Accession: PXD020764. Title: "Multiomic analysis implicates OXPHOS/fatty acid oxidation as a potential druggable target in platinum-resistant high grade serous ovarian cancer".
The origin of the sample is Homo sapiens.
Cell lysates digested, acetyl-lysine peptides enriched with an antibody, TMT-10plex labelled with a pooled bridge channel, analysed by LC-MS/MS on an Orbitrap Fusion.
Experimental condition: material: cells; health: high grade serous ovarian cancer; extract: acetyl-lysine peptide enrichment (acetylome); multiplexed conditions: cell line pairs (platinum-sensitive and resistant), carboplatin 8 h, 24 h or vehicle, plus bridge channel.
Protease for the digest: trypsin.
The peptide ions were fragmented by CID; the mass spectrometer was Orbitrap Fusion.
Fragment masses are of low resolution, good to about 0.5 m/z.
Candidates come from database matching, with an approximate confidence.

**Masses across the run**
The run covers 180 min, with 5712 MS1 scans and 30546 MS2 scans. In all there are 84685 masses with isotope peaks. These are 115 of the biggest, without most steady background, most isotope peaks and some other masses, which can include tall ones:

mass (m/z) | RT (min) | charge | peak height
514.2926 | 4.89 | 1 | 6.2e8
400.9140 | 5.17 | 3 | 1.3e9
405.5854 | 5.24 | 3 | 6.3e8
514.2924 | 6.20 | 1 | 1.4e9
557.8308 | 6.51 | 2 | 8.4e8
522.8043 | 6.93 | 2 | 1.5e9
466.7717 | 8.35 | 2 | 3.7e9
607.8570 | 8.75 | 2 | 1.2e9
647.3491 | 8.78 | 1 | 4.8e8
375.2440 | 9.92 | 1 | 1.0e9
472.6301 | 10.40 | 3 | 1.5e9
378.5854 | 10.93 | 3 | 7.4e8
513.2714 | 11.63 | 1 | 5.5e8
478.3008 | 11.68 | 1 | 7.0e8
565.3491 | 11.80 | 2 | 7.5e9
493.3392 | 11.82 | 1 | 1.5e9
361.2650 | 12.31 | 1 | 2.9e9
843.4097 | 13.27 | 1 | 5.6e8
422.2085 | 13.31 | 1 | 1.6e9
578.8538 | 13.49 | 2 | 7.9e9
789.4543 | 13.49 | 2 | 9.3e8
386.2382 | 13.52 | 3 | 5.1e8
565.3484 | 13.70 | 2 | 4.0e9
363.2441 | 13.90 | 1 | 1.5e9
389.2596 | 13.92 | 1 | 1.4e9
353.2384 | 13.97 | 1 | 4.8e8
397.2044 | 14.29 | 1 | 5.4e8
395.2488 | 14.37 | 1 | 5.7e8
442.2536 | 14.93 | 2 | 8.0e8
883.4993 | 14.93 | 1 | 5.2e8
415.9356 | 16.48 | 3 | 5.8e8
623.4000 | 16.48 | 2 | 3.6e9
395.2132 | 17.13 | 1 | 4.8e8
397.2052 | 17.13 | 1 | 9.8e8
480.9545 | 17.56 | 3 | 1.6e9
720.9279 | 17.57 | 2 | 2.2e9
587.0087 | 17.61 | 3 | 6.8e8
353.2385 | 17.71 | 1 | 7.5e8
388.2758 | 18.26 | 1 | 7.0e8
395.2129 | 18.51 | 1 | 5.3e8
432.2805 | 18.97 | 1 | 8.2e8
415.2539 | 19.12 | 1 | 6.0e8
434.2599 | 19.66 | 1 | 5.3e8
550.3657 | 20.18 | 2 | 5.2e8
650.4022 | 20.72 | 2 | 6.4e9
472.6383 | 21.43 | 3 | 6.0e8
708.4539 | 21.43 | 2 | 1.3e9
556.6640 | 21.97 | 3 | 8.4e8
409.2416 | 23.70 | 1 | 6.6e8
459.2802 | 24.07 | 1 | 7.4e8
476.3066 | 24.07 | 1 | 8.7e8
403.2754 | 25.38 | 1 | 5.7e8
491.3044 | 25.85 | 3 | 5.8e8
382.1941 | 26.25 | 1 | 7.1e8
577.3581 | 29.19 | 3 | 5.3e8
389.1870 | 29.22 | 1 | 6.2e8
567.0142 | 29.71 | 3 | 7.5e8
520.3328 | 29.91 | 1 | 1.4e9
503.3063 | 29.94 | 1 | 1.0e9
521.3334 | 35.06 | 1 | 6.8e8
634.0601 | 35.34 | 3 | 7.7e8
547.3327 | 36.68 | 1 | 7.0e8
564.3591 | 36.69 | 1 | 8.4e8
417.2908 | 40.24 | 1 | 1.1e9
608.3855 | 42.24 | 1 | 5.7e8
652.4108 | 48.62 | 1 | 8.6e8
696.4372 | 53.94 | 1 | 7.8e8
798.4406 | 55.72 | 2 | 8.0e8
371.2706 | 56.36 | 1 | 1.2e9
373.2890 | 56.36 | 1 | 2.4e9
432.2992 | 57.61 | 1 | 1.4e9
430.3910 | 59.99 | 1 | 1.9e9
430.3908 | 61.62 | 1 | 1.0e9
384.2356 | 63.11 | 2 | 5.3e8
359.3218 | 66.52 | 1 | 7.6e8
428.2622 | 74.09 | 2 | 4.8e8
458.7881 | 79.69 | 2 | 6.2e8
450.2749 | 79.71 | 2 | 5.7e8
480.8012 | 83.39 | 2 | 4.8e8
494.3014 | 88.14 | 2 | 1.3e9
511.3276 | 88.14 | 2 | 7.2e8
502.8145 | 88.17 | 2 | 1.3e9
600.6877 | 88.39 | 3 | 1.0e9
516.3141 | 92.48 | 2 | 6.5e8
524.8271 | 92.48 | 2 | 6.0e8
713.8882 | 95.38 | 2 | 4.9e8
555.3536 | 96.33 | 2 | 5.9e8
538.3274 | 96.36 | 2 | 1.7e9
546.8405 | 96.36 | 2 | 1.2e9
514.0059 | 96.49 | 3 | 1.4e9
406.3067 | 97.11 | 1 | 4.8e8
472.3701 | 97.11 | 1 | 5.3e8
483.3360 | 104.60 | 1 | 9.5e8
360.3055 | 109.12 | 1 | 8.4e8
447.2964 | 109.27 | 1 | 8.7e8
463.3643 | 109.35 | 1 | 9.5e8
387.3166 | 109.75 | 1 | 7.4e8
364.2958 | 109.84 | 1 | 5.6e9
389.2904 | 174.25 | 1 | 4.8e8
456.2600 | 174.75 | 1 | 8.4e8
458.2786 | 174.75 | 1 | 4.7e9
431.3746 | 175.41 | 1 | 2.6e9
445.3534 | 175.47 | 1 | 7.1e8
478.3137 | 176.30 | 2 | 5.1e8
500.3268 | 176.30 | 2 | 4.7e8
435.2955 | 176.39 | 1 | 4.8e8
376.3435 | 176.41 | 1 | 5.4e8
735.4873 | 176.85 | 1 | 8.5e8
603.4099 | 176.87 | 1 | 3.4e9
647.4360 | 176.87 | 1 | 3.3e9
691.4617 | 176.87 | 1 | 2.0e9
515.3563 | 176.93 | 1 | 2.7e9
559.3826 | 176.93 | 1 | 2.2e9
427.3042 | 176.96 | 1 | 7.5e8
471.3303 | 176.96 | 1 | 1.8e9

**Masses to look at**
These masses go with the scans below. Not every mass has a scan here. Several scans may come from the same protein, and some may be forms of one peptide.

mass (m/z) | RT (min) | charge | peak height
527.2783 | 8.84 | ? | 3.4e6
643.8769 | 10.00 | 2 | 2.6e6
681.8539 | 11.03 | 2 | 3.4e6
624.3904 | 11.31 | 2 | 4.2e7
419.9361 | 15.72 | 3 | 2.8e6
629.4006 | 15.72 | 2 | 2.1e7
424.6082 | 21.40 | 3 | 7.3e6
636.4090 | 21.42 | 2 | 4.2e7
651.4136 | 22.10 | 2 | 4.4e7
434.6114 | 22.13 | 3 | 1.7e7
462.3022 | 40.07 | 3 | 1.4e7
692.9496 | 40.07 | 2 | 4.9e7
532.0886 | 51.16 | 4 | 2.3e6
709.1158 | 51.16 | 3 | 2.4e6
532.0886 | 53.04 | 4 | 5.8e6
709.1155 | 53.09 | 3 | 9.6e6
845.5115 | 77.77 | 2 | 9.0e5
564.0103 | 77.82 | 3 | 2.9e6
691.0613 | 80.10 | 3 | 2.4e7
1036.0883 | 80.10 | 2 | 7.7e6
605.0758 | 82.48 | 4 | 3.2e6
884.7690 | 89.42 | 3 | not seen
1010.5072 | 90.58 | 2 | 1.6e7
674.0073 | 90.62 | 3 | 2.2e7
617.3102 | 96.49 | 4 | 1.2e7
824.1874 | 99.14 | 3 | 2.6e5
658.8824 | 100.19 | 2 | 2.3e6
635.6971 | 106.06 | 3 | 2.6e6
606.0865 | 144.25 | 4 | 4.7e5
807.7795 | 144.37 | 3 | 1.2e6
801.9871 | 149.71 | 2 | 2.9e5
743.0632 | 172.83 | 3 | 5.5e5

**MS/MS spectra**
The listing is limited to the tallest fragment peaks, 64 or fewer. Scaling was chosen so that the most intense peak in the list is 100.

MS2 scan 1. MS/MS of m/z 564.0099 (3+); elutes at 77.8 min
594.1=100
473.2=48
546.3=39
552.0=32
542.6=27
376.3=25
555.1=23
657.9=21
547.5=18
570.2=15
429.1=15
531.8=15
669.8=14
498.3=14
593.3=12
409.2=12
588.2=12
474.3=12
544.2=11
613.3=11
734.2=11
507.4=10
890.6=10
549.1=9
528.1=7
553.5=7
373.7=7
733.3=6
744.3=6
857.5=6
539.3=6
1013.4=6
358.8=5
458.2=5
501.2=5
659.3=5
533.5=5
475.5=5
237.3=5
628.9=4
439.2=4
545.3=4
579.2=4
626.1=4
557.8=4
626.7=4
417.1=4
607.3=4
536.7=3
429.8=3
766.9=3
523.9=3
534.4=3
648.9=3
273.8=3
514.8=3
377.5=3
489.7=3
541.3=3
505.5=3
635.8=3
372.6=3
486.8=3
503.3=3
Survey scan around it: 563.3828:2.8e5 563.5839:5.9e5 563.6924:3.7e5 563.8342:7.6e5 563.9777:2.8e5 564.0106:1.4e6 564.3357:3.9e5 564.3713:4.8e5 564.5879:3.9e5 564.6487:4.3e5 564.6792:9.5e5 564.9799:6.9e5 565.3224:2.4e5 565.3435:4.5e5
Hits: {"[TMT6plex]-NETGLLSSIK[Acetyl]K[TMT6plex]": 0.99}
From: CTD small phosphatase-like protein 2 (CTDSPL2, Q05D32)
Assigned peaks:
ion	m/z
y(1)	376.3
y(3)	659.3
b(2)	473.2
b(5)	744.3
b(6)	857.5
b(6)++	429.1
b(10)++	657.9
b(4)-H2O	613.3
b(8)-H2O++	507.4
y(2) or a(3)	546.3
b(2) isotope	474.3

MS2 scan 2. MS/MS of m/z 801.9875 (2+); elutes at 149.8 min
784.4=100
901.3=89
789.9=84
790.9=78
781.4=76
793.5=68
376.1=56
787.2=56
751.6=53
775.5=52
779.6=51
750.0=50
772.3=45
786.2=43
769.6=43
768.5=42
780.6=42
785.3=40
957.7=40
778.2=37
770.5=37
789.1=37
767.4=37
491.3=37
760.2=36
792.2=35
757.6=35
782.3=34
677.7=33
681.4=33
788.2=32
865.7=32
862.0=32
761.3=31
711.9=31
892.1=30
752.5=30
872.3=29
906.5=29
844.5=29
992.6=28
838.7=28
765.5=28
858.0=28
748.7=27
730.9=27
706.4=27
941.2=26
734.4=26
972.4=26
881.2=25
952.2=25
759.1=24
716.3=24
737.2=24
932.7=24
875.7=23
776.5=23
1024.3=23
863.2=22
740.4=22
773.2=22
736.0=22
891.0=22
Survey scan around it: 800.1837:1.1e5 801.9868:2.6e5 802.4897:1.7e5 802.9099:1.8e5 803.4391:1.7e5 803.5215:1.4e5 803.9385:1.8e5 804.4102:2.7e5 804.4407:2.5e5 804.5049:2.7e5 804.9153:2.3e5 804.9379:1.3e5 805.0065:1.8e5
Hits: {"[TMT6plex]-VVALFYFASK[TMT6plex]": 0.50, "something else": 0.50}
From: Apoptosis regulator BAX (BAX, Q07812), if the peptide is right
Assigned peaks:
ion	m/z
y(1)	376.1
y(4)	681.4
y(5)	844.5

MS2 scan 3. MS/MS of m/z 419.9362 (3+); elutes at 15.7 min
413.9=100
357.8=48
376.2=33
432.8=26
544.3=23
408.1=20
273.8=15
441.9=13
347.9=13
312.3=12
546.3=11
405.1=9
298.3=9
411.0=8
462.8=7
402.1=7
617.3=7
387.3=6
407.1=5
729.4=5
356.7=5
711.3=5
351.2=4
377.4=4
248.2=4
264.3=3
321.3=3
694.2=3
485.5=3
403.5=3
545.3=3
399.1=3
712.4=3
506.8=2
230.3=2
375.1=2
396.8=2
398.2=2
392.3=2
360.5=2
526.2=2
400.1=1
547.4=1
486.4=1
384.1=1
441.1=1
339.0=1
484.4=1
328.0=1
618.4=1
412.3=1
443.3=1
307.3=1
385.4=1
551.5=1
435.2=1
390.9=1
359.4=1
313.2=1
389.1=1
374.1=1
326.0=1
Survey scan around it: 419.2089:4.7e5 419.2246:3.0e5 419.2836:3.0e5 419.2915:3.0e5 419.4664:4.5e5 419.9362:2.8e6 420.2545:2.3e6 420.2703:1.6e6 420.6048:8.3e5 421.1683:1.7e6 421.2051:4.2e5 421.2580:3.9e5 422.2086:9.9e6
Hits: {"[TMT6plex]-AAATPAK[Acetyl]K[TMT6plex]": 0.95}
From: Nucleolin (NCL, P19338)
Assigned peaks:
ion	m/z
y(1)	376.2
y(2)	546.3
y(2)++	273.8
y(3)	617.3
y(4)++	357.8
y(5)++	408.1
b(4)	544.3
b(5)++	321.3
b(6)++	356.7
b(7)++	441.9
b(5)-H2O++	312.3
b(6)-H2O++	347.9
b(7)-H2O++	432.8
prec-H2O+++	413.9
y(1) isotope	377.4
b(4) isotope	545.3
y(2) isotope	547.4
y(3) isotope	618.4

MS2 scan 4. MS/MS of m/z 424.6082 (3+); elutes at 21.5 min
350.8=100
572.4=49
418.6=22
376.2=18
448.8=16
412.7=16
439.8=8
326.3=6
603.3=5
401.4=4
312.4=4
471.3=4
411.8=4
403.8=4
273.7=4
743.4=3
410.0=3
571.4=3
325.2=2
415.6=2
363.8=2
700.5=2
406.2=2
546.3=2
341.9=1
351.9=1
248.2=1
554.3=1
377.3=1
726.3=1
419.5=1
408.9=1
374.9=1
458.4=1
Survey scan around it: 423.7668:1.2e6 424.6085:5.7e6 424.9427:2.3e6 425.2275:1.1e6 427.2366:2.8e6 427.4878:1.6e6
Hits: {"[TMT6plex]-AAVTPGK[Acetyl]K[TMT6plex]": 0.99}
From: Nucleolin (NCL, P19338)
Assigned peaks:
ion	m/z
y(1)	376.2
y(2)++	273.7
y(3)	603.3
y(4)++	350.8
y(5)++	401.4
b(3)	471.3
b(4)	572.4
b(6)++	363.8
b(7)++	448.8
b(5)-H2O++	326.3
b(7)-H2O++	439.8
prec-H2O+++	418.6
y(1) isotope	377.3

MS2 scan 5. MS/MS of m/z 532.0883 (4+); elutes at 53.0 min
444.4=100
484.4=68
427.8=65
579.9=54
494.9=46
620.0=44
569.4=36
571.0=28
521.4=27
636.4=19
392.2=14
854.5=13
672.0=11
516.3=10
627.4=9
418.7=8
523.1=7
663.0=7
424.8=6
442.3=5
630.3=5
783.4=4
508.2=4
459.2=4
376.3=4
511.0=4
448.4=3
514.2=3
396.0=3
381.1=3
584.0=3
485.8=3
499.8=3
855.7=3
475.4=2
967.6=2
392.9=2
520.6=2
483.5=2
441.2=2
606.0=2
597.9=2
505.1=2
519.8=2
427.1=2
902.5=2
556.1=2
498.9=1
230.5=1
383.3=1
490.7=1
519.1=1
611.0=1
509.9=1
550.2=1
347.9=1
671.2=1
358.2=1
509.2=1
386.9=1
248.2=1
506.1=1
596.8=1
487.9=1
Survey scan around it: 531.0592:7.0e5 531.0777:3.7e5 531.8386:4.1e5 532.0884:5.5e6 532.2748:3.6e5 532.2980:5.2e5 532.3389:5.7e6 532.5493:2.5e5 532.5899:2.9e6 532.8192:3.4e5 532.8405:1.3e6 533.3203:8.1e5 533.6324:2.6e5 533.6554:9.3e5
Hits: {"[TMT6plex]-GATPGK[Acetyl]ALVATPGK[TMT6plex]K[TMT6plex]": 0.99}
From: Nucleolin (NCL, P19338)
Assigned peaks:
ion	m/z
y(1)	376.3
y(4)++	444.4
y(5)++	494.9
y(7)++	579.9
y(8)++	636.4
y(9)++	672.0
b(3)	459.2
b(6)	783.4
b(6)++	392.2
b(7)	854.5
b(7)++	427.8
b(8)	967.6
b(8)++	484.4
b(10)++	569.4
b(11)++	620.0
y(7)-H2O++	571.0
y(8)-H2O++	627.4
b(3)-H2O	441.2
b(7)-H2O++ or y(8)-H2O+++	418.7

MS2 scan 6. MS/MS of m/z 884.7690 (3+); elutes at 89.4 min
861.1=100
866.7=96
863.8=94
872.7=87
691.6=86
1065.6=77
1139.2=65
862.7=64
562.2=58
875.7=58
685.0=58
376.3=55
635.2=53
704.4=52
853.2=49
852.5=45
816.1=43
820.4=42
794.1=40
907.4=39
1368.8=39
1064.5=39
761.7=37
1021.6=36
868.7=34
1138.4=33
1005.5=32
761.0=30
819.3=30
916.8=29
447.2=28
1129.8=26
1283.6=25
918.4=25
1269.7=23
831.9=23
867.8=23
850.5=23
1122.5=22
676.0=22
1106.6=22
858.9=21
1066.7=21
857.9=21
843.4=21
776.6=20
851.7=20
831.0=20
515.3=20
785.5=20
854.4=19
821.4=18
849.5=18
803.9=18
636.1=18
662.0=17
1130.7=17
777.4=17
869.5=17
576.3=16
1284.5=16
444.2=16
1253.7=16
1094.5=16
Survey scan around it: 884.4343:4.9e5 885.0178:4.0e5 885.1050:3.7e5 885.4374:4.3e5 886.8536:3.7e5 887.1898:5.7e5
Hits: {"[TMT6plex]-ETGSSK[Acetyl]GFGFVDFNSEEDAK[TMT6plex] picked at isotope +1": 0.99}
From: Nucleolin (NCL, P19338)
Assigned peaks:
ion	m/z
y(1)	376.3
y(2)	447.2
y(3)	562.2
y(4)	691.6
y(5)	820.4
y(6)	907.4
y(7)	1021.6
y(9)	1283.6
y(12)++	794.1
b(7)	918.4
b(8)	1065.6
b(9)	1122.5
b(10)	1269.7
b(10)++	635.2
b(11)	1368.8
b(11)++	685.0
b(13)++	816.1
b(15)++	916.8
b(19)++	1138.4
b(11)-H2O++	676.0
b(19)-H2O++	1129.8
y(5) isotope	821.4
b(8) isotope	1066.7
y(9) isotope	1284.5

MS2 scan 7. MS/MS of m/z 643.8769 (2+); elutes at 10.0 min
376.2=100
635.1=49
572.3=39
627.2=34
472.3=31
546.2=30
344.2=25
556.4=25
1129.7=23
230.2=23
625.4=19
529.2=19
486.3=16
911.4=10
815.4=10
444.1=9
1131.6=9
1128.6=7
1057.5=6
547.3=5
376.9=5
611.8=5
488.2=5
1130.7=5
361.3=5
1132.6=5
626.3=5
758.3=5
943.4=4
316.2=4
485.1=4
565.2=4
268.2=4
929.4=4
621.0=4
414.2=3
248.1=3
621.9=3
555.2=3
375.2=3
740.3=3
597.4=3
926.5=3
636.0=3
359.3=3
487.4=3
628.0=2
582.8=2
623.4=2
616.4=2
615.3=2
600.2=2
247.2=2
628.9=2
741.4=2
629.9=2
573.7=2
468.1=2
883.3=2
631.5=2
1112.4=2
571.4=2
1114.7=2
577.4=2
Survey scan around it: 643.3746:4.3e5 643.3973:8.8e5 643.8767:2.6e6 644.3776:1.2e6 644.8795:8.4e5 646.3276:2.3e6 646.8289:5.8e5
Hits: {"[TMT6plex]-NQGDPK[Acetyl]K[TMT6plex]": 0.95}
From: Nucleolin (NCL, P19338)
Assigned peaks:
ion	m/z
y(1)	376.2
y(2)	546.2
y(5)	815.4
y(6)	943.4
b(1)	344.2
b(2)	472.3
b(3)	529.2
b(6)	911.4
y(1)-NH3	359.3
y(3)-H2O	625.4
y(4)-H2O	740.3
y(6)-NH3	926.5
b(4)-NH3	627.2
a(1)	316.2
a(2)	444.1
prec-H2O++	635.1
y(2) isotope	547.3
b(4)-NH3 isotope	628.0

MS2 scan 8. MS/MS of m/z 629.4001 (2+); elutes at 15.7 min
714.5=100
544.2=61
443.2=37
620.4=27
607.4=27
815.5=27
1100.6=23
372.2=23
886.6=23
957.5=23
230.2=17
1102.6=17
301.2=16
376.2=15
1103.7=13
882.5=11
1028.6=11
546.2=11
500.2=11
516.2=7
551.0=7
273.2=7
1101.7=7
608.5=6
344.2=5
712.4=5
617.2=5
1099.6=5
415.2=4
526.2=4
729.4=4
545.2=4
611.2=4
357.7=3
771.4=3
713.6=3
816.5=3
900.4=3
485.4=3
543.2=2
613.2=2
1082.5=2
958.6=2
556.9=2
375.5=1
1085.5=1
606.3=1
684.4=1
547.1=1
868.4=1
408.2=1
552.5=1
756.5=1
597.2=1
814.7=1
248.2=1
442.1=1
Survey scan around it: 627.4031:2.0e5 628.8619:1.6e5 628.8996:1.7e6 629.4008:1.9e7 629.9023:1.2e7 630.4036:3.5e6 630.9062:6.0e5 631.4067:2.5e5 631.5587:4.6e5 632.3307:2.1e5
The same neutral mass as scan 3, at another charge and at about the same time. The peaks in common include scan 3's b(4), y(1), y(2) and y(4)++.
Hits: {"[TMT6plex]-AAATPAK[Acetyl]K[TMT6plex]": 0.99}
From: Nucleolin (NCL, P19338)
Assigned peaks:
ion	m/z
y(1)	376.2
y(2)	546.2
y(4)	714.5
y(4)++	357.7
y(5)	815.5
y(6)	886.6
y(7)	957.5
b(1)	301.2
b(2)	372.2
b(3)	443.2
b(4)	544.2
b(6)	712.4
b(7)	882.5
b(4)-H2O	526.2
a(1)	273.2
a(2)	344.2
a(3)	415.2
a(4)	516.2
prec-H2O++	620.4
b(4) isotope	545.2
y(2) isotope	547.1
y(5) isotope	816.5
y(7) isotope	958.6

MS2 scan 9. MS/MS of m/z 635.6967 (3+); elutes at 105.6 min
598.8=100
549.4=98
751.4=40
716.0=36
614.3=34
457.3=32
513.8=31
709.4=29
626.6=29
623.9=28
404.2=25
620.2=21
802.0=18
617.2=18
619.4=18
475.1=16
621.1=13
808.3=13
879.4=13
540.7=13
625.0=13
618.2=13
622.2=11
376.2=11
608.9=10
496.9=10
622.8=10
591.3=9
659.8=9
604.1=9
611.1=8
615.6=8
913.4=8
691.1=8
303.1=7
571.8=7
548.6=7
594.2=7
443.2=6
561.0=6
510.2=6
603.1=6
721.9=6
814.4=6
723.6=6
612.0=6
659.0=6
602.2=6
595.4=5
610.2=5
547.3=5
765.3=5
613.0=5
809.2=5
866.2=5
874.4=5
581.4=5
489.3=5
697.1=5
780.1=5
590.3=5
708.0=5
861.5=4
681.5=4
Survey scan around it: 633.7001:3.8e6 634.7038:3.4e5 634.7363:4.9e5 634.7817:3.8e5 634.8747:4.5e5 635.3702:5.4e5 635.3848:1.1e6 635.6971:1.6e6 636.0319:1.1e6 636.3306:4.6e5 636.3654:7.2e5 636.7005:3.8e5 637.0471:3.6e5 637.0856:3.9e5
Hits: {"[TMT6plex]-NVSLGNVLAVAYATQR": 0.99}
From: Dipeptidyl peptidase 3 (DPP3, Q9NY33)
Assigned peaks:
ion	m/z
y(2)	303.1
y(3)	404.2
y(4)	475.1
y(6)	709.4
y(7)	808.3
y(8)	879.4
y(9)++	496.9
b(2)	443.2
b(6)	814.4
b(7)	913.4
b(8)++	513.8
b(9)++	549.4
b(10)++	598.8
b(12)++	716.0
b(13)++	751.4
b(14)++	802.0
y(5)-H2O	620.2
b(7)++ or y(4)-H2O	457.3
y(7) isotope	809.2

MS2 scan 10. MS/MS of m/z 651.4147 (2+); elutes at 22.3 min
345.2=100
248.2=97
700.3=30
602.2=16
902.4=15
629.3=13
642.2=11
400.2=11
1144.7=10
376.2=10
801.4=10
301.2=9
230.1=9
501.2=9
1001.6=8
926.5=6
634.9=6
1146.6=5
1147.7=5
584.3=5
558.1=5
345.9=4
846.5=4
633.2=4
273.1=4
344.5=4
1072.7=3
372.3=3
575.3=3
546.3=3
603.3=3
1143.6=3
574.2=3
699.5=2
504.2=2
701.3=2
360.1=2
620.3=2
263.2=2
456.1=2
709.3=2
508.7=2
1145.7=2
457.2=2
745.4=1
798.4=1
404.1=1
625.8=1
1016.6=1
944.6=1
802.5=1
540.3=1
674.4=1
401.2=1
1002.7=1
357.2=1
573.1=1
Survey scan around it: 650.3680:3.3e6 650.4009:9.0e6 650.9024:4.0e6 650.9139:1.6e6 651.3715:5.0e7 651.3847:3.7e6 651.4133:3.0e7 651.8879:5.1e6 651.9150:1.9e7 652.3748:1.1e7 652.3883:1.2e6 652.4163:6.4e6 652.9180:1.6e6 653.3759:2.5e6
Hits: {"[TMT6plex]-AVTTPGK[Acetyl]K[TMT6plex]": 0.99}
From: Nucleolin (NCL, P19338)
Assigned peaks:
ion	m/z
y(1)	376.2
y(2)	546.3
y(3)	603.3
y(4)	700.3
y(5)	801.4
y(6)	902.4
y(7)	1001.6
b(1)	301.2
b(2)	400.2
b(3)	501.2
b(4)	602.2
b(5)	699.5
b(7)	926.5
b(4)-H2O	584.3
a(1)	273.1
a(2)	372.3
a(4)	574.2
prec-H2O++	642.2
b(2) isotope	401.2
y(4) isotope	701.3
y(5) isotope	802.5
y(7) isotope	1002.7

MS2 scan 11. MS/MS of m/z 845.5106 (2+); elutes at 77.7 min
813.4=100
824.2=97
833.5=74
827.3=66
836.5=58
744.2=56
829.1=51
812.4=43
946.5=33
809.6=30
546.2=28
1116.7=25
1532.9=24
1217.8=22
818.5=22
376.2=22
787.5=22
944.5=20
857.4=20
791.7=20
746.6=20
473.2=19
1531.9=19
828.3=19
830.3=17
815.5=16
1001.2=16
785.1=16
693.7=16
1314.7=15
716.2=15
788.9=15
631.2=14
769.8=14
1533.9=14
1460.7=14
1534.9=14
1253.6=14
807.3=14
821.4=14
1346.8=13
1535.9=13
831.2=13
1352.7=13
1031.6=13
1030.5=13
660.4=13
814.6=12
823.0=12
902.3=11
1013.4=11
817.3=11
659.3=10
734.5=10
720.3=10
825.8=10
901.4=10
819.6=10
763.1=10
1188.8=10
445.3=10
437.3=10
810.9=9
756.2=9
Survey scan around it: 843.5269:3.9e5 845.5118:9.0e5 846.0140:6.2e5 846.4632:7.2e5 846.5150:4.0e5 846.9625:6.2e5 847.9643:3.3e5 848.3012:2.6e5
The same neutral mass as scan 1, in a different charge state and at about the same time. Shared peaks include scan 1's b(2), b(5), b(6), y(1) and y(3).
Hits: {"[TMT6plex]-NETGLLSSIK[Acetyl]K[TMT6plex]": 0.99}
From: CTD small phosphatase-like protein 2 (CTDSPL2, Q05D32)
Assigned peaks:
ion	m/z
y(1)	376.2
y(3)	659.3
y(4)	746.6
y(5)	833.5
y(6)	946.5
y(8)	1116.7
y(9)	1217.8
y(10)	1346.8
b(2)	473.2
b(4)	631.2
b(5)	744.2
b(6)	857.4
b(7)	944.5
b(8)	1031.6
b(10)	1314.7
y(5)-H2O	815.5
b(8)-H2O	1013.4
a(2)	445.3
y(2) or a(3)	546.2
prec-H2O++	836.5

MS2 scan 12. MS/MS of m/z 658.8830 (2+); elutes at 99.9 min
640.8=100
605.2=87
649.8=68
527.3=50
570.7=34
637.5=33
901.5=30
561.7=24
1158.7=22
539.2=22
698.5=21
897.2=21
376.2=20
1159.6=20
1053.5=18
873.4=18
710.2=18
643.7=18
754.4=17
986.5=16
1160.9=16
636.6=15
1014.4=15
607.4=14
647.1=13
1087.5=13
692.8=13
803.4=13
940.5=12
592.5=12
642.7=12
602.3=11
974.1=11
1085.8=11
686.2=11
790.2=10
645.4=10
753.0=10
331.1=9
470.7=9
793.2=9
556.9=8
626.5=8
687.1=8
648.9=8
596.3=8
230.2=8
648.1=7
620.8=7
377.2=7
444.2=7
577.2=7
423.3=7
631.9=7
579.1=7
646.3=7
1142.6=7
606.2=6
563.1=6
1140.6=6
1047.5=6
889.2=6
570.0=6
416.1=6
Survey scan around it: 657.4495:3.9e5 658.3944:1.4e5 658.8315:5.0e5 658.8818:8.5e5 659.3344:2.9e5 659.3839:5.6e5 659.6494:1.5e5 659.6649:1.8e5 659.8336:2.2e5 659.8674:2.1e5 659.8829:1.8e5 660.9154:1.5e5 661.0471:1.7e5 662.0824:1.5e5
Hits: {"[TMT6plex]-TLYFFIAGR": 0.99}
From: Glycogen [starch] synthase, muscle (GYS1, P13807)
Assigned peaks:
ion	m/z
y(6)	710.2
y(7)	873.4
y(8)	986.5
b(1)	331.1
b(2)	444.2
b(3)	607.4
b(4)	754.4
b(5)	901.5
b(6)	1014.4
b(8)	1142.6
prec-H2O++	649.8

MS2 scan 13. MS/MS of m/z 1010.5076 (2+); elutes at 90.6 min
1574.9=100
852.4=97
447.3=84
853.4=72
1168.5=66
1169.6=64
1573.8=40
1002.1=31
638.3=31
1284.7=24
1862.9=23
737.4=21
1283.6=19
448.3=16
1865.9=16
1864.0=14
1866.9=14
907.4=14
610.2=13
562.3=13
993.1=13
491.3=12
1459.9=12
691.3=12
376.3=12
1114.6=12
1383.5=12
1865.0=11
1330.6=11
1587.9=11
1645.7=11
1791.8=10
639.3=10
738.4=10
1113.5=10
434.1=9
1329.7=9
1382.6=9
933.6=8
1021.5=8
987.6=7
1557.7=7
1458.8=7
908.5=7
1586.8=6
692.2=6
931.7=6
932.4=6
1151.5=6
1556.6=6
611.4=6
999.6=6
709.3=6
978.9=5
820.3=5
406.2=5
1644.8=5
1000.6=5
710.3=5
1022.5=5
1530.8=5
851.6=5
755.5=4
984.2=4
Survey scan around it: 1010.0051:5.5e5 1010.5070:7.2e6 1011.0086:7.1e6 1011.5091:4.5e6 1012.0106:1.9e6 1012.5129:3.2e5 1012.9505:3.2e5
Hits: {"[TMT6plex]-GFGFVDFNSEEDAK[TMT6plex]": 0.99}
From: Nucleolin (NCL, P19338)
Assigned peaks:
ion	m/z
y(1)	376.3
y(2)	447.3
y(3)	562.3
y(4)	691.3
y(5)	820.3
y(6)	907.4
y(7)	1021.5
y(8)	1168.5
y(9)	1283.6
y(10)	1382.6
y(12)	1586.8
b(2)	434.1
b(3)	491.3
b(4)	638.3
b(5)	737.4
b(6)	852.4
b(7)	999.6
b(8)	1113.5
b(11)	1458.8
b(12)	1573.8
b(13)	1644.8
y(8)-NH3	1151.5
b(12)-NH3	1556.6
a(2)	406.2
a(4)	610.2
a(5)	709.3
y(2) isotope	448.3
b(4) isotope	639.3
y(4) isotope	692.2
b(5) isotope	738.4
y(6) isotope	908.5
y(7) isotope	1022.5

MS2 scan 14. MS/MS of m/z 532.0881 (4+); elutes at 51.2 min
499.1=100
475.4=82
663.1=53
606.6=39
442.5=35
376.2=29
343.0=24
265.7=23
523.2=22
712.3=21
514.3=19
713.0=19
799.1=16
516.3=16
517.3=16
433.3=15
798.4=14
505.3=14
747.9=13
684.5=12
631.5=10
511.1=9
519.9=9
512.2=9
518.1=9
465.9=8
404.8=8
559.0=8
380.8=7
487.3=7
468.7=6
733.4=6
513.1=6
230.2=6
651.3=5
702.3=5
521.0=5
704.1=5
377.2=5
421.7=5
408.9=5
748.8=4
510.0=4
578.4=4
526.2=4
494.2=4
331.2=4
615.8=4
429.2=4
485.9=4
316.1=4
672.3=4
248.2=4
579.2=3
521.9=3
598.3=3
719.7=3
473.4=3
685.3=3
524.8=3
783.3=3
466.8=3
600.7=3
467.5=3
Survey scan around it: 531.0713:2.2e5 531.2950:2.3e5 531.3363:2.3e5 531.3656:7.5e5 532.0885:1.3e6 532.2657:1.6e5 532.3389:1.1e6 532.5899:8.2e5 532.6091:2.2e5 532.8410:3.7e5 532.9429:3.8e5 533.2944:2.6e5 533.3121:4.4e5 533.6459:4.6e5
Hits: {"[TMT6plex]-K[Acetyl]GATPGK[TMT6plex]ALVATPGK[TMT6plex]": 0.99}
From: Nucleolin (NCL, P19338)
Assigned peaks:
ion	m/z
y(1)	376.2
y(2)	433.3
y(3)++	265.7
y(4)	631.5
y(5)	702.3
b(8)++	606.6
b(9)++	663.1
b(9)+++	442.5
b(10)++	712.3
b(10)+++	475.4
b(11)++	747.9
b(11)+++	499.1
b(12)++	798.4
y(5)-H2O	684.5
y(1) isotope	377.2
y(5)-H2O isotope	685.3

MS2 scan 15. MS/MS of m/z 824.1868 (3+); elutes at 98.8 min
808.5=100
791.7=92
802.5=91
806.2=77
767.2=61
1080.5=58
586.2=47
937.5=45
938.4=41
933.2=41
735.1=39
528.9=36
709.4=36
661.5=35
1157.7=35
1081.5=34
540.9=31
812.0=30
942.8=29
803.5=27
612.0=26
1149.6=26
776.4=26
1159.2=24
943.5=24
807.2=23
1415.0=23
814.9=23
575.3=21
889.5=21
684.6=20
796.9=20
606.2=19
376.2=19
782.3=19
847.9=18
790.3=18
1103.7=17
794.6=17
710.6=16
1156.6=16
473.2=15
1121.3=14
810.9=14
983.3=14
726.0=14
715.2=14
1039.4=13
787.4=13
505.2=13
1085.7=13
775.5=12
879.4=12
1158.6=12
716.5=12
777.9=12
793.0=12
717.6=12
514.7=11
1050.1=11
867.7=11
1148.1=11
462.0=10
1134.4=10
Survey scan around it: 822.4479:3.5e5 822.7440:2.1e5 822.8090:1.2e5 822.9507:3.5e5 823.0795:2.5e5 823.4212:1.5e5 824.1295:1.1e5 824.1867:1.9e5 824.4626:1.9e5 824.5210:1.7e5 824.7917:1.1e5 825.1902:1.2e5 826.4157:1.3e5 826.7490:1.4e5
Hits: {"[TMT6plex]-AAVDLK[TMT6plex]PTLTIIK[Acetyl]TEK[TMT6plex]": 0.99}
From: Protein C-ets-1 (ETS1, P14921)
Assigned peaks:
ion	m/z
y(1)	376.2
y(2)	505.2
y(3)	606.2
y(4)	776.4
y(5)	889.5
y(7)	1103.7
y(10)	1415.0
y(12)++	943.5
y(14)++	1050.1
b(4)	586.2
b(6)++	528.9
b(9)++	684.6
b(10)++	735.1
b(11)++	791.7
b(12)++	847.9
b(13)++	933.2
b(10)-H2O++	726.0
y(15)++ or y(7)-H2O	1085.7

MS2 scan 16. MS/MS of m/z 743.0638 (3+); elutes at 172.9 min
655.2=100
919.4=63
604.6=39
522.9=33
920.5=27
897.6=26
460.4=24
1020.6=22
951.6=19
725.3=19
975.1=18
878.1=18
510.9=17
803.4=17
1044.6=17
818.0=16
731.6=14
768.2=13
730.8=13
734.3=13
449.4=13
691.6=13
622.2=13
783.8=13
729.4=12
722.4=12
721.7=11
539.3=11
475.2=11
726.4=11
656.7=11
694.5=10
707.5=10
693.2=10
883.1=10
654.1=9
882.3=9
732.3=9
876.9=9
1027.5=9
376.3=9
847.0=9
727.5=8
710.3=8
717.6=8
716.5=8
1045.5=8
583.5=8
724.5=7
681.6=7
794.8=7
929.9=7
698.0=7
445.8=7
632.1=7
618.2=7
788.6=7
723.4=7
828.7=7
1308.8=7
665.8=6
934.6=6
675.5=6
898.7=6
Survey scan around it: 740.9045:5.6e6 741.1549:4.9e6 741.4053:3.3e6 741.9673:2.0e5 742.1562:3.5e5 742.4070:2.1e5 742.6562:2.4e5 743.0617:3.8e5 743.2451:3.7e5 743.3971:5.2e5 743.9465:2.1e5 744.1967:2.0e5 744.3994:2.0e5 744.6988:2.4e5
Hits: {"[TMT6plex]-AGLLALEFYTPEAFNWR": 0.99}
From: Dipeptidyl peptidase 3 (DPP3, Q9NY33)
Assigned peaks:
ion	m/z
y(3)	475.2
y(4)	622.2
y(5)	693.2
y(7)	919.4
y(7)++	460.4
y(8)	1020.6
y(8)++	510.9
y(10)++	665.8
y(11)++	730.8
b(7)	897.6
b(8)	1044.6
b(8)++	522.9
b(9)++	604.6
b(10)	1308.8
b(10)++	655.2
b(12)++	768.2
b(13)++	803.4
b(14)++	876.9
b(16)++	1027.5
b(11)-H2O++	694.5
b(7) isotope	898.7
y(7) isotope	920.5
b(8) isotope	1045.5

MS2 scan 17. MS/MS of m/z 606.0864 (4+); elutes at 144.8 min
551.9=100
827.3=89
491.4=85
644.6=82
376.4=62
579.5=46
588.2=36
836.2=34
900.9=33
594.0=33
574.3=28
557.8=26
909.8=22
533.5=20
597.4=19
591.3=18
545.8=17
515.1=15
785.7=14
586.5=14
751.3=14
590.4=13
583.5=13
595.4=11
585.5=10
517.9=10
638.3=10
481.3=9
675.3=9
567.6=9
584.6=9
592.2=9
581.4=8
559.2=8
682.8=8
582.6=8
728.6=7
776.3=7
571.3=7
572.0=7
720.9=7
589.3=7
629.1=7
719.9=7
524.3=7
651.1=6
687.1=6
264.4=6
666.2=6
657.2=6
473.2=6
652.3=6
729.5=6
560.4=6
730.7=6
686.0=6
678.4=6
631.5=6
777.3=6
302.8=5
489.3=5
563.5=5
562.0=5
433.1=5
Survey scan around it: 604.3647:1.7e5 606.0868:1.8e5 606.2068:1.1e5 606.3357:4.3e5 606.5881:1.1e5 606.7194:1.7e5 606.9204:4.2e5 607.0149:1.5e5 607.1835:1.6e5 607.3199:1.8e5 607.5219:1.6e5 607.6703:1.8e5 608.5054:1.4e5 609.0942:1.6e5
Hits: {"[TMT6plex]-SWPEGHFATITLTFIDK[TMT6plex]": 0.99}
From: Activator of 90 kDa heat shock protein ATPase homolog 1 (AHSA1, O95433)
Assigned peaks:
ion	m/z
y(1)	376.4
y(2)	491.4
y(8)++	590.4
b(12)++	785.7
b(13)++	836.2
b(14)++	909.8
y(3)-H2O	586.5
y(8)-H2O++	581.4
b(13)-H2O++	827.3

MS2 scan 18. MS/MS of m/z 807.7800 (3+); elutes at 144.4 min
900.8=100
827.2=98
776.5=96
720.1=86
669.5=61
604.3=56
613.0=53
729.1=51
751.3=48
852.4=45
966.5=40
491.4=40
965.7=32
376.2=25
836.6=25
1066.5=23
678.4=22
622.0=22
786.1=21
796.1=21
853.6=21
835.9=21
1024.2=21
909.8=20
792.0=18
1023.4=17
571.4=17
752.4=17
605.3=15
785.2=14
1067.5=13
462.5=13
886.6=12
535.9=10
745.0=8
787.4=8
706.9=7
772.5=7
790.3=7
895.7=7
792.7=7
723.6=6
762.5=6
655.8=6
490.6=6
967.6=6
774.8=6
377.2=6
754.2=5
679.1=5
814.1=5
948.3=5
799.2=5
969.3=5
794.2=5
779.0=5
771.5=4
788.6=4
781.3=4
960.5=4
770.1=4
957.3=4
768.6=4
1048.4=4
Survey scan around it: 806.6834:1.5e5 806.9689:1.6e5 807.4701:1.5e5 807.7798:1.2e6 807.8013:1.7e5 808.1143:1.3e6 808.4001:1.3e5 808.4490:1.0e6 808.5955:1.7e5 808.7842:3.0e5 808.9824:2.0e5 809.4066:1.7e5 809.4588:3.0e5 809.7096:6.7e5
The same neutral mass as scan 17, at another charge and at about the same time. The peaks in common include that scan's b(12)++, b(13)++, b(14)++, y(1) and y(2).
Hits: {"[TMT6plex]-SWPEGHFATITLTFIDK[TMT6plex]": 0.99}
From: Activator of 90 kDa heat shock protein ATPase homolog 1 (AHSA1, O95433)
Assigned peaks:
ion	m/z
y(1)	376.2
y(2)	491.4
y(3)	604.3
y(4)	751.3
y(5)	852.4
y(6)	965.7
y(7)	1066.5
b(6)++	462.5
b(7)++	535.9
b(8)++	571.4
b(9)++	622.0
b(10)++	678.4
b(12)++	785.2
b(13)++	835.9
b(14)++	909.8
b(16)++	1023.4
b(10)-H2O++	669.5
b(12)-H2O++	776.5
b(11)++ or b(4)	729.1
y(1) isotope	377.2
y(3) isotope	605.3
y(4) isotope	752.4
y(5) isotope	853.6
y(7) isotope	1067.5

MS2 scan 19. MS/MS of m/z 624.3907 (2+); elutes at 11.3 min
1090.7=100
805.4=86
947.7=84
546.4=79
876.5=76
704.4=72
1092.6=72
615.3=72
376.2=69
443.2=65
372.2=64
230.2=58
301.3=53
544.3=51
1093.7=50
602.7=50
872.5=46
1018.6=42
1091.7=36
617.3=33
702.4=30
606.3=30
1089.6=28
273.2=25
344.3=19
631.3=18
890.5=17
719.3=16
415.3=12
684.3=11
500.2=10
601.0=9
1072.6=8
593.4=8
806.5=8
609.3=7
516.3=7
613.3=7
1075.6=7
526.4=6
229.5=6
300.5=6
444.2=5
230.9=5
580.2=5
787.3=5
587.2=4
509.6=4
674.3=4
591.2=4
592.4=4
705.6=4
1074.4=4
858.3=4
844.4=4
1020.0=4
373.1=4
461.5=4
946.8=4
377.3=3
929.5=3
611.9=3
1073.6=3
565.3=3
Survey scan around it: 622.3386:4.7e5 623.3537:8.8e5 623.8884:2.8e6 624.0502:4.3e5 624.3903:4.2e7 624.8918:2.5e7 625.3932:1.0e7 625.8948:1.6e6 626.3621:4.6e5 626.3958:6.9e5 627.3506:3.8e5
Hits: {"[TMT6plex]-AAATSAK[Acetyl]K[TMT6plex]": 0.99}
From: Nucleolin (NCL, P19338)
Assigned peaks:
ion	m/z
y(1)	376.2
y(2)	546.4
y(3)	617.3
y(4)	704.4
y(5)	805.4
y(6)	876.5
y(7)	947.7
b(1)	301.3
b(2)	372.2
b(3)	443.2
b(4)	544.3
b(5)	631.3
b(6)	702.4
b(7)	872.5
y(7)-H2O	929.5
b(4)-H2O	526.4
b(5)-H2O	613.3
b(6)-H2O	684.3
a(1)	273.2
a(2)	344.3
a(3)	415.3
a(4)	516.3
a(7)	844.4
prec-H2O++	615.3
b(2) isotope	373.1
y(1) isotope	377.3
b(3) isotope	444.2
y(5) isotope	806.5

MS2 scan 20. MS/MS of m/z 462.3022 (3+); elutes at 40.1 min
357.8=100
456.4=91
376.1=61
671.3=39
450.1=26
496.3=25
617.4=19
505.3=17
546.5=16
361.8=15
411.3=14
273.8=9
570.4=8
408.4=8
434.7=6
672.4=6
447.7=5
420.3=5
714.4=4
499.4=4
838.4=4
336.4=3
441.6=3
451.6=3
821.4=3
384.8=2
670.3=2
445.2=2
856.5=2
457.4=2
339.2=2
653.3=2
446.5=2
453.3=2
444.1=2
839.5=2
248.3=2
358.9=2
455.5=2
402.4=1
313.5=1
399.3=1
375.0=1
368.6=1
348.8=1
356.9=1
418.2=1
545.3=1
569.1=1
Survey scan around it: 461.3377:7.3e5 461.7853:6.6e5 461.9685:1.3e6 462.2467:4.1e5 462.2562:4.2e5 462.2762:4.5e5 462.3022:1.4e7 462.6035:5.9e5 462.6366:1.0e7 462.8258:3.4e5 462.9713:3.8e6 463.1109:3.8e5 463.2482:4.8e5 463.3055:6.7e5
Hits: {"[TMT6plex]-VAVATPAK[Acetyl]K[TMT6plex]": 0.99}
From: Nucleolin (NCL, P19338)
Assigned peaks:
ion	m/z
y(1)	376.1
y(2)	546.5
y(2)++	273.8
y(3)	617.4
y(4)	714.4
y(4)++	357.8
y(5)++	408.4
b(3)	499.4
b(4)	570.4
b(5)	671.3
b(5)++	336.4
b(6)++	384.8
b(7)++	420.3
b(8)++	505.3
y(6)-H2O++	434.7
b(7)-H2O	821.4
b(7)-H2O++	411.3
b(8)-H2O++	496.3
prec-H2O+++	456.4
b(5) isotope	672.4

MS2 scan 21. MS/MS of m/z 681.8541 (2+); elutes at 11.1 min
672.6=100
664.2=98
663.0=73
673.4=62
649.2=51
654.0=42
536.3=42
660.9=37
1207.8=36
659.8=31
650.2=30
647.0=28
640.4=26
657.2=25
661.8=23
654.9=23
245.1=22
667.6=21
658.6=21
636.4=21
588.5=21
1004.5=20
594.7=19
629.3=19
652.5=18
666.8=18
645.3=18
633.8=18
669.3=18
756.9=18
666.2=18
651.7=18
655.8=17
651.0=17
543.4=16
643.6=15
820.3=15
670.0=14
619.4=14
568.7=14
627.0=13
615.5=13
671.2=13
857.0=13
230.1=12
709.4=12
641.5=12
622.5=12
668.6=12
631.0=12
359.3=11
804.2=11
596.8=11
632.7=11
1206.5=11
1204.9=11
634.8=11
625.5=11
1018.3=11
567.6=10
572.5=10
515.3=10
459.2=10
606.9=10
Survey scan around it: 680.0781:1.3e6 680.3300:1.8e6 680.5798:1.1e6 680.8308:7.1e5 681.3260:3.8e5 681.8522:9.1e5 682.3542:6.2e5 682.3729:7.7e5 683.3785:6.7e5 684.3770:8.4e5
Hits: {"[TMT6plex]-EALNSC[Carbamidomethyl]NK[Acetyl]R": 0.99}
From: Nucleolin (NCL, P19338)
Assigned peaks:
ion	m/z
y(3)	459.2
y(4)	619.4
y(6)	820.3
y(8)	1004.5
b(1)	359.3
b(3)	543.4
b(4)	657.2
b(7)	1018.3
b(4)-NH3	640.4
a(3)	515.3
prec-H2O++	672.6
b(4)-NH3 isotope	641.5

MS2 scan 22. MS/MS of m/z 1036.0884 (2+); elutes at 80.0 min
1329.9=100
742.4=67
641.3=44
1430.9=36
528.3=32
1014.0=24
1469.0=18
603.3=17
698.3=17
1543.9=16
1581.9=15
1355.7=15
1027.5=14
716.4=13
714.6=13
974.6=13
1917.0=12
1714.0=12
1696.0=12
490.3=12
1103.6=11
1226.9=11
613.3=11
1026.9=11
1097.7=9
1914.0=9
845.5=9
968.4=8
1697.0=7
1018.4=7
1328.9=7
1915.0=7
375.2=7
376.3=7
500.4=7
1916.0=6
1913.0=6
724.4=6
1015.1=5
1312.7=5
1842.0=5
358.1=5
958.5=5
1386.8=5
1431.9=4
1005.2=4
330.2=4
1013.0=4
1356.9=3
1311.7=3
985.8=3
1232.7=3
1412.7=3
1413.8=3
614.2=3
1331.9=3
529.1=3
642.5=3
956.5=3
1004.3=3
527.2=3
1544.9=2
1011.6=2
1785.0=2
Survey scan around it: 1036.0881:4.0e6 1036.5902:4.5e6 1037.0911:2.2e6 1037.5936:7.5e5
Hits: {"[TMT6plex]-GAK[Acetyl]LTPEEEEILNK[TMT6plex]": 0.99}
From: Small ribosomal subunit protein eS8 (RPS8, P62241)
Assigned peaks:
ion	m/z
y(2)	490.3
y(3)	603.3
y(4)	716.4
y(5)	845.5
y(6)	974.6
y(7)	1103.6
y(8)	1232.7
y(9)	1329.9
y(10)	1430.9
y(11)	1543.9
y(12)	1714.0
y(13)	1785.0
b(3)	528.3
b(4)	641.3
b(5)	742.4
b(7)	968.4
b(8)	1097.7
b(9)	1226.9
b(10)	1355.7
b(11)	1469.0
b(12)	1581.9
b(13)	1696.0
y(4)-H2O	698.3
y(6)-H2O	956.5
y(9)-H2O	1311.7
y(9)-NH3	1312.7
y(10)-H2O	1412.7
b(5)-H2O	724.4
a(2)	330.2
a(3)	500.4
a(4)	613.3
a(5)	714.6
prec-H2O++	1026.9
b(3) isotope	529.1
b(4) isotope	642.5
y(10) isotope	1431.9
y(11) isotope	1544.9

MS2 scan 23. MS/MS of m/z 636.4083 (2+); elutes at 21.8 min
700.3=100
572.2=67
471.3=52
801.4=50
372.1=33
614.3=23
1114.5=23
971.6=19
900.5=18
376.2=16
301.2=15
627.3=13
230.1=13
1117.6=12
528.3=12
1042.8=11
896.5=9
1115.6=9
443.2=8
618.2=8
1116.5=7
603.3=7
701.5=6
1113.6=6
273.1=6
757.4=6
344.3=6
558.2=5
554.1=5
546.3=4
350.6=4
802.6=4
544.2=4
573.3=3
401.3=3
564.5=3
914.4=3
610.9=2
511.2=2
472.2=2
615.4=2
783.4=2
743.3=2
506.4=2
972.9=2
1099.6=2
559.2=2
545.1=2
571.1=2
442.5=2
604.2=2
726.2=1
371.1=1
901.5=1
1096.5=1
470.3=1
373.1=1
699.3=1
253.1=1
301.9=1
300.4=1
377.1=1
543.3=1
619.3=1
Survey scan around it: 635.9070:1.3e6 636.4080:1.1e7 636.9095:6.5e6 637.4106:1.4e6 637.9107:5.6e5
The same neutral mass as scan 4, in a different charge state and at about the same time. Shared peaks include that scan's b(3), b(4), y(1), y(3), y(4)++ and y(5)++.
Hits: {"[TMT6plex]-AAVTPGK[Acetyl]K[TMT6plex]": 0.99}
From: Nucleolin (NCL, P19338)
Assigned peaks:
ion	m/z
y(1)	376.2
y(2)	546.3
y(3)	603.3
y(4)	700.3
y(4)++	350.6
y(5)	801.4
y(5)++	401.3
y(6)	900.5
y(7)	971.6
b(1)	301.2
b(2)	372.1
b(3)	471.3
b(4)	572.2
b(7)	896.5
y(2)-H2O	528.3
b(4)-H2O	554.1
a(1)	273.1
a(2)	344.3
a(3)	443.2
a(4)	544.2
prec-H2O++	627.3
b(2) isotope	373.1
y(1) isotope	377.1
b(3) isotope	472.2
b(4) isotope	573.3
y(3) isotope	604.2
y(4) isotope	701.5
y(6) isotope	901.5

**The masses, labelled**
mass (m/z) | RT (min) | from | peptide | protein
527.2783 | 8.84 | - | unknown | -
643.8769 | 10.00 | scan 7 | [TMT6plex]-NQGDPK[Acetyl]K[TMT6plex] | NCL
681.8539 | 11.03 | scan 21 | [TMT6plex]-EALNSC[Carbamidomethyl]NK[Acetyl]R | NCL
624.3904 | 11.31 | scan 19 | [TMT6plex]-AAATSAK[Acetyl]K[TMT6plex] | NCL
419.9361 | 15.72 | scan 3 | [TMT6plex]-AAATPAK[Acetyl]K[TMT6plex] | NCL
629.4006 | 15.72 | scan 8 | [TMT6plex]-AAATPAK[Acetyl]K[TMT6plex] | NCL
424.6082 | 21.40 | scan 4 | [TMT6plex]-AAVTPGK[Acetyl]K[TMT6plex] | NCL
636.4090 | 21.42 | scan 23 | [TMT6plex]-AAVTPGK[Acetyl]K[TMT6plex] | NCL
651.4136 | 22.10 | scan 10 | [TMT6plex]-AVTTPGK[Acetyl]K[TMT6plex] | NCL
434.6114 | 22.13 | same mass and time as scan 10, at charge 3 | [TMT6plex]-AVTTPGK[Acetyl]K[TMT6plex] | NCL
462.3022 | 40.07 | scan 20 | [TMT6plex]-VAVATPAK[Acetyl]K[TMT6plex] | NCL
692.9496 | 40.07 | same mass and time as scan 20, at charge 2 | [TMT6plex]-VAVATPAK[Acetyl]K[TMT6plex] | NCL
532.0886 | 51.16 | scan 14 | [TMT6plex]-K[Acetyl]GATPGK[TMT6plex]ALVATPGK[TMT6plex] | NCL
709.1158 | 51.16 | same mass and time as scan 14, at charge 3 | [TMT6plex]-K[Acetyl]GATPGK[TMT6plex]ALVATPGK[TMT6plex] | NCL
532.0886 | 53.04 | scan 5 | [TMT6plex]-GATPGK[Acetyl]ALVATPGK[TMT6plex]K[TMT6plex] | NCL
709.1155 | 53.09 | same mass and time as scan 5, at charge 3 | [TMT6plex]-GATPGK[Acetyl]ALVATPGK[TMT6plex]K[TMT6plex] | NCL
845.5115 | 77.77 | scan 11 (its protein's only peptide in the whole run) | [TMT6plex]-NETGLLSSIK[Acetyl]K[TMT6plex] | CTDSPL2 (rests on one peptide)
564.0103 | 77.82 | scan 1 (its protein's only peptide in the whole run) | [TMT6plex]-NETGLLSSIK[Acetyl]K[TMT6plex] | CTDSPL2 (rests on one peptide)
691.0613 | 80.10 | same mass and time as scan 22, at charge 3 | [TMT6plex]-GAK[Acetyl]LTPEEEEILNK[TMT6plex] | RPS8
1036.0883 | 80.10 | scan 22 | [TMT6plex]-GAK[Acetyl]LTPEEEEILNK[TMT6plex] | RPS8
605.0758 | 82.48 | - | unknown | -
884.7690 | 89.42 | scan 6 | [TMT6plex]-ETGSSK[Acetyl]GFGFVDFNSEEDAK[TMT6plex] picked at isotope +1 | NCL
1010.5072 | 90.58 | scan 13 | [TMT6plex]-GFGFVDFNSEEDAK[TMT6plex] | NCL
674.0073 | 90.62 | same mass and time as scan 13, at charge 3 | [TMT6plex]-GFGFVDFNSEEDAK[TMT6plex] | NCL
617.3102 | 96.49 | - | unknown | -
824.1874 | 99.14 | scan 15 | [TMT6plex]-AAVDLK[TMT6plex]PTLTIIK[Acetyl]TEK[TMT6plex] | ETS1
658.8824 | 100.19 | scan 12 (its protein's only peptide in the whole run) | [TMT6plex]-TLYFFIAGR | GYS1 (rests on one peptide)
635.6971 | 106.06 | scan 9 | [TMT6plex]-NVSLGNVLAVAYATQR | DPP3
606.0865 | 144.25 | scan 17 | [TMT6plex]-SWPEGHFATITLTFIDK[TMT6plex] | AHSA1
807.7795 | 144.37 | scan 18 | [TMT6plex]-SWPEGHFATITLTFIDK[TMT6plex] | AHSA1
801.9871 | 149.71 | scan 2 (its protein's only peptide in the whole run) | [TMT6plex]-VVALFYFASK[TMT6plex] (uncertain) | BAX, if the peptide is right (rests on one peptide)
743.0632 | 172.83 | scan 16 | [TMT6plex]-AGLLALEFYTPEAFNWR | DPP3

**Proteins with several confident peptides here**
- Scans 3, 4, 5, 6, 7, 8, 10, 13, 14, 19, 20, 21 and 23: 11 peptides of Nucleolin (NCL, P19338). These scans cover residues 10-16, 56-63, 72-96, 103-125, 538-546 and 605-624 of its 710 residues.
- Scans 9 and 16: 2 peptides of Dipeptidyl peptidase 3 (DPP3, Q9NY33). These scans cover residues 406-421 and 549-565 of its 737 residues.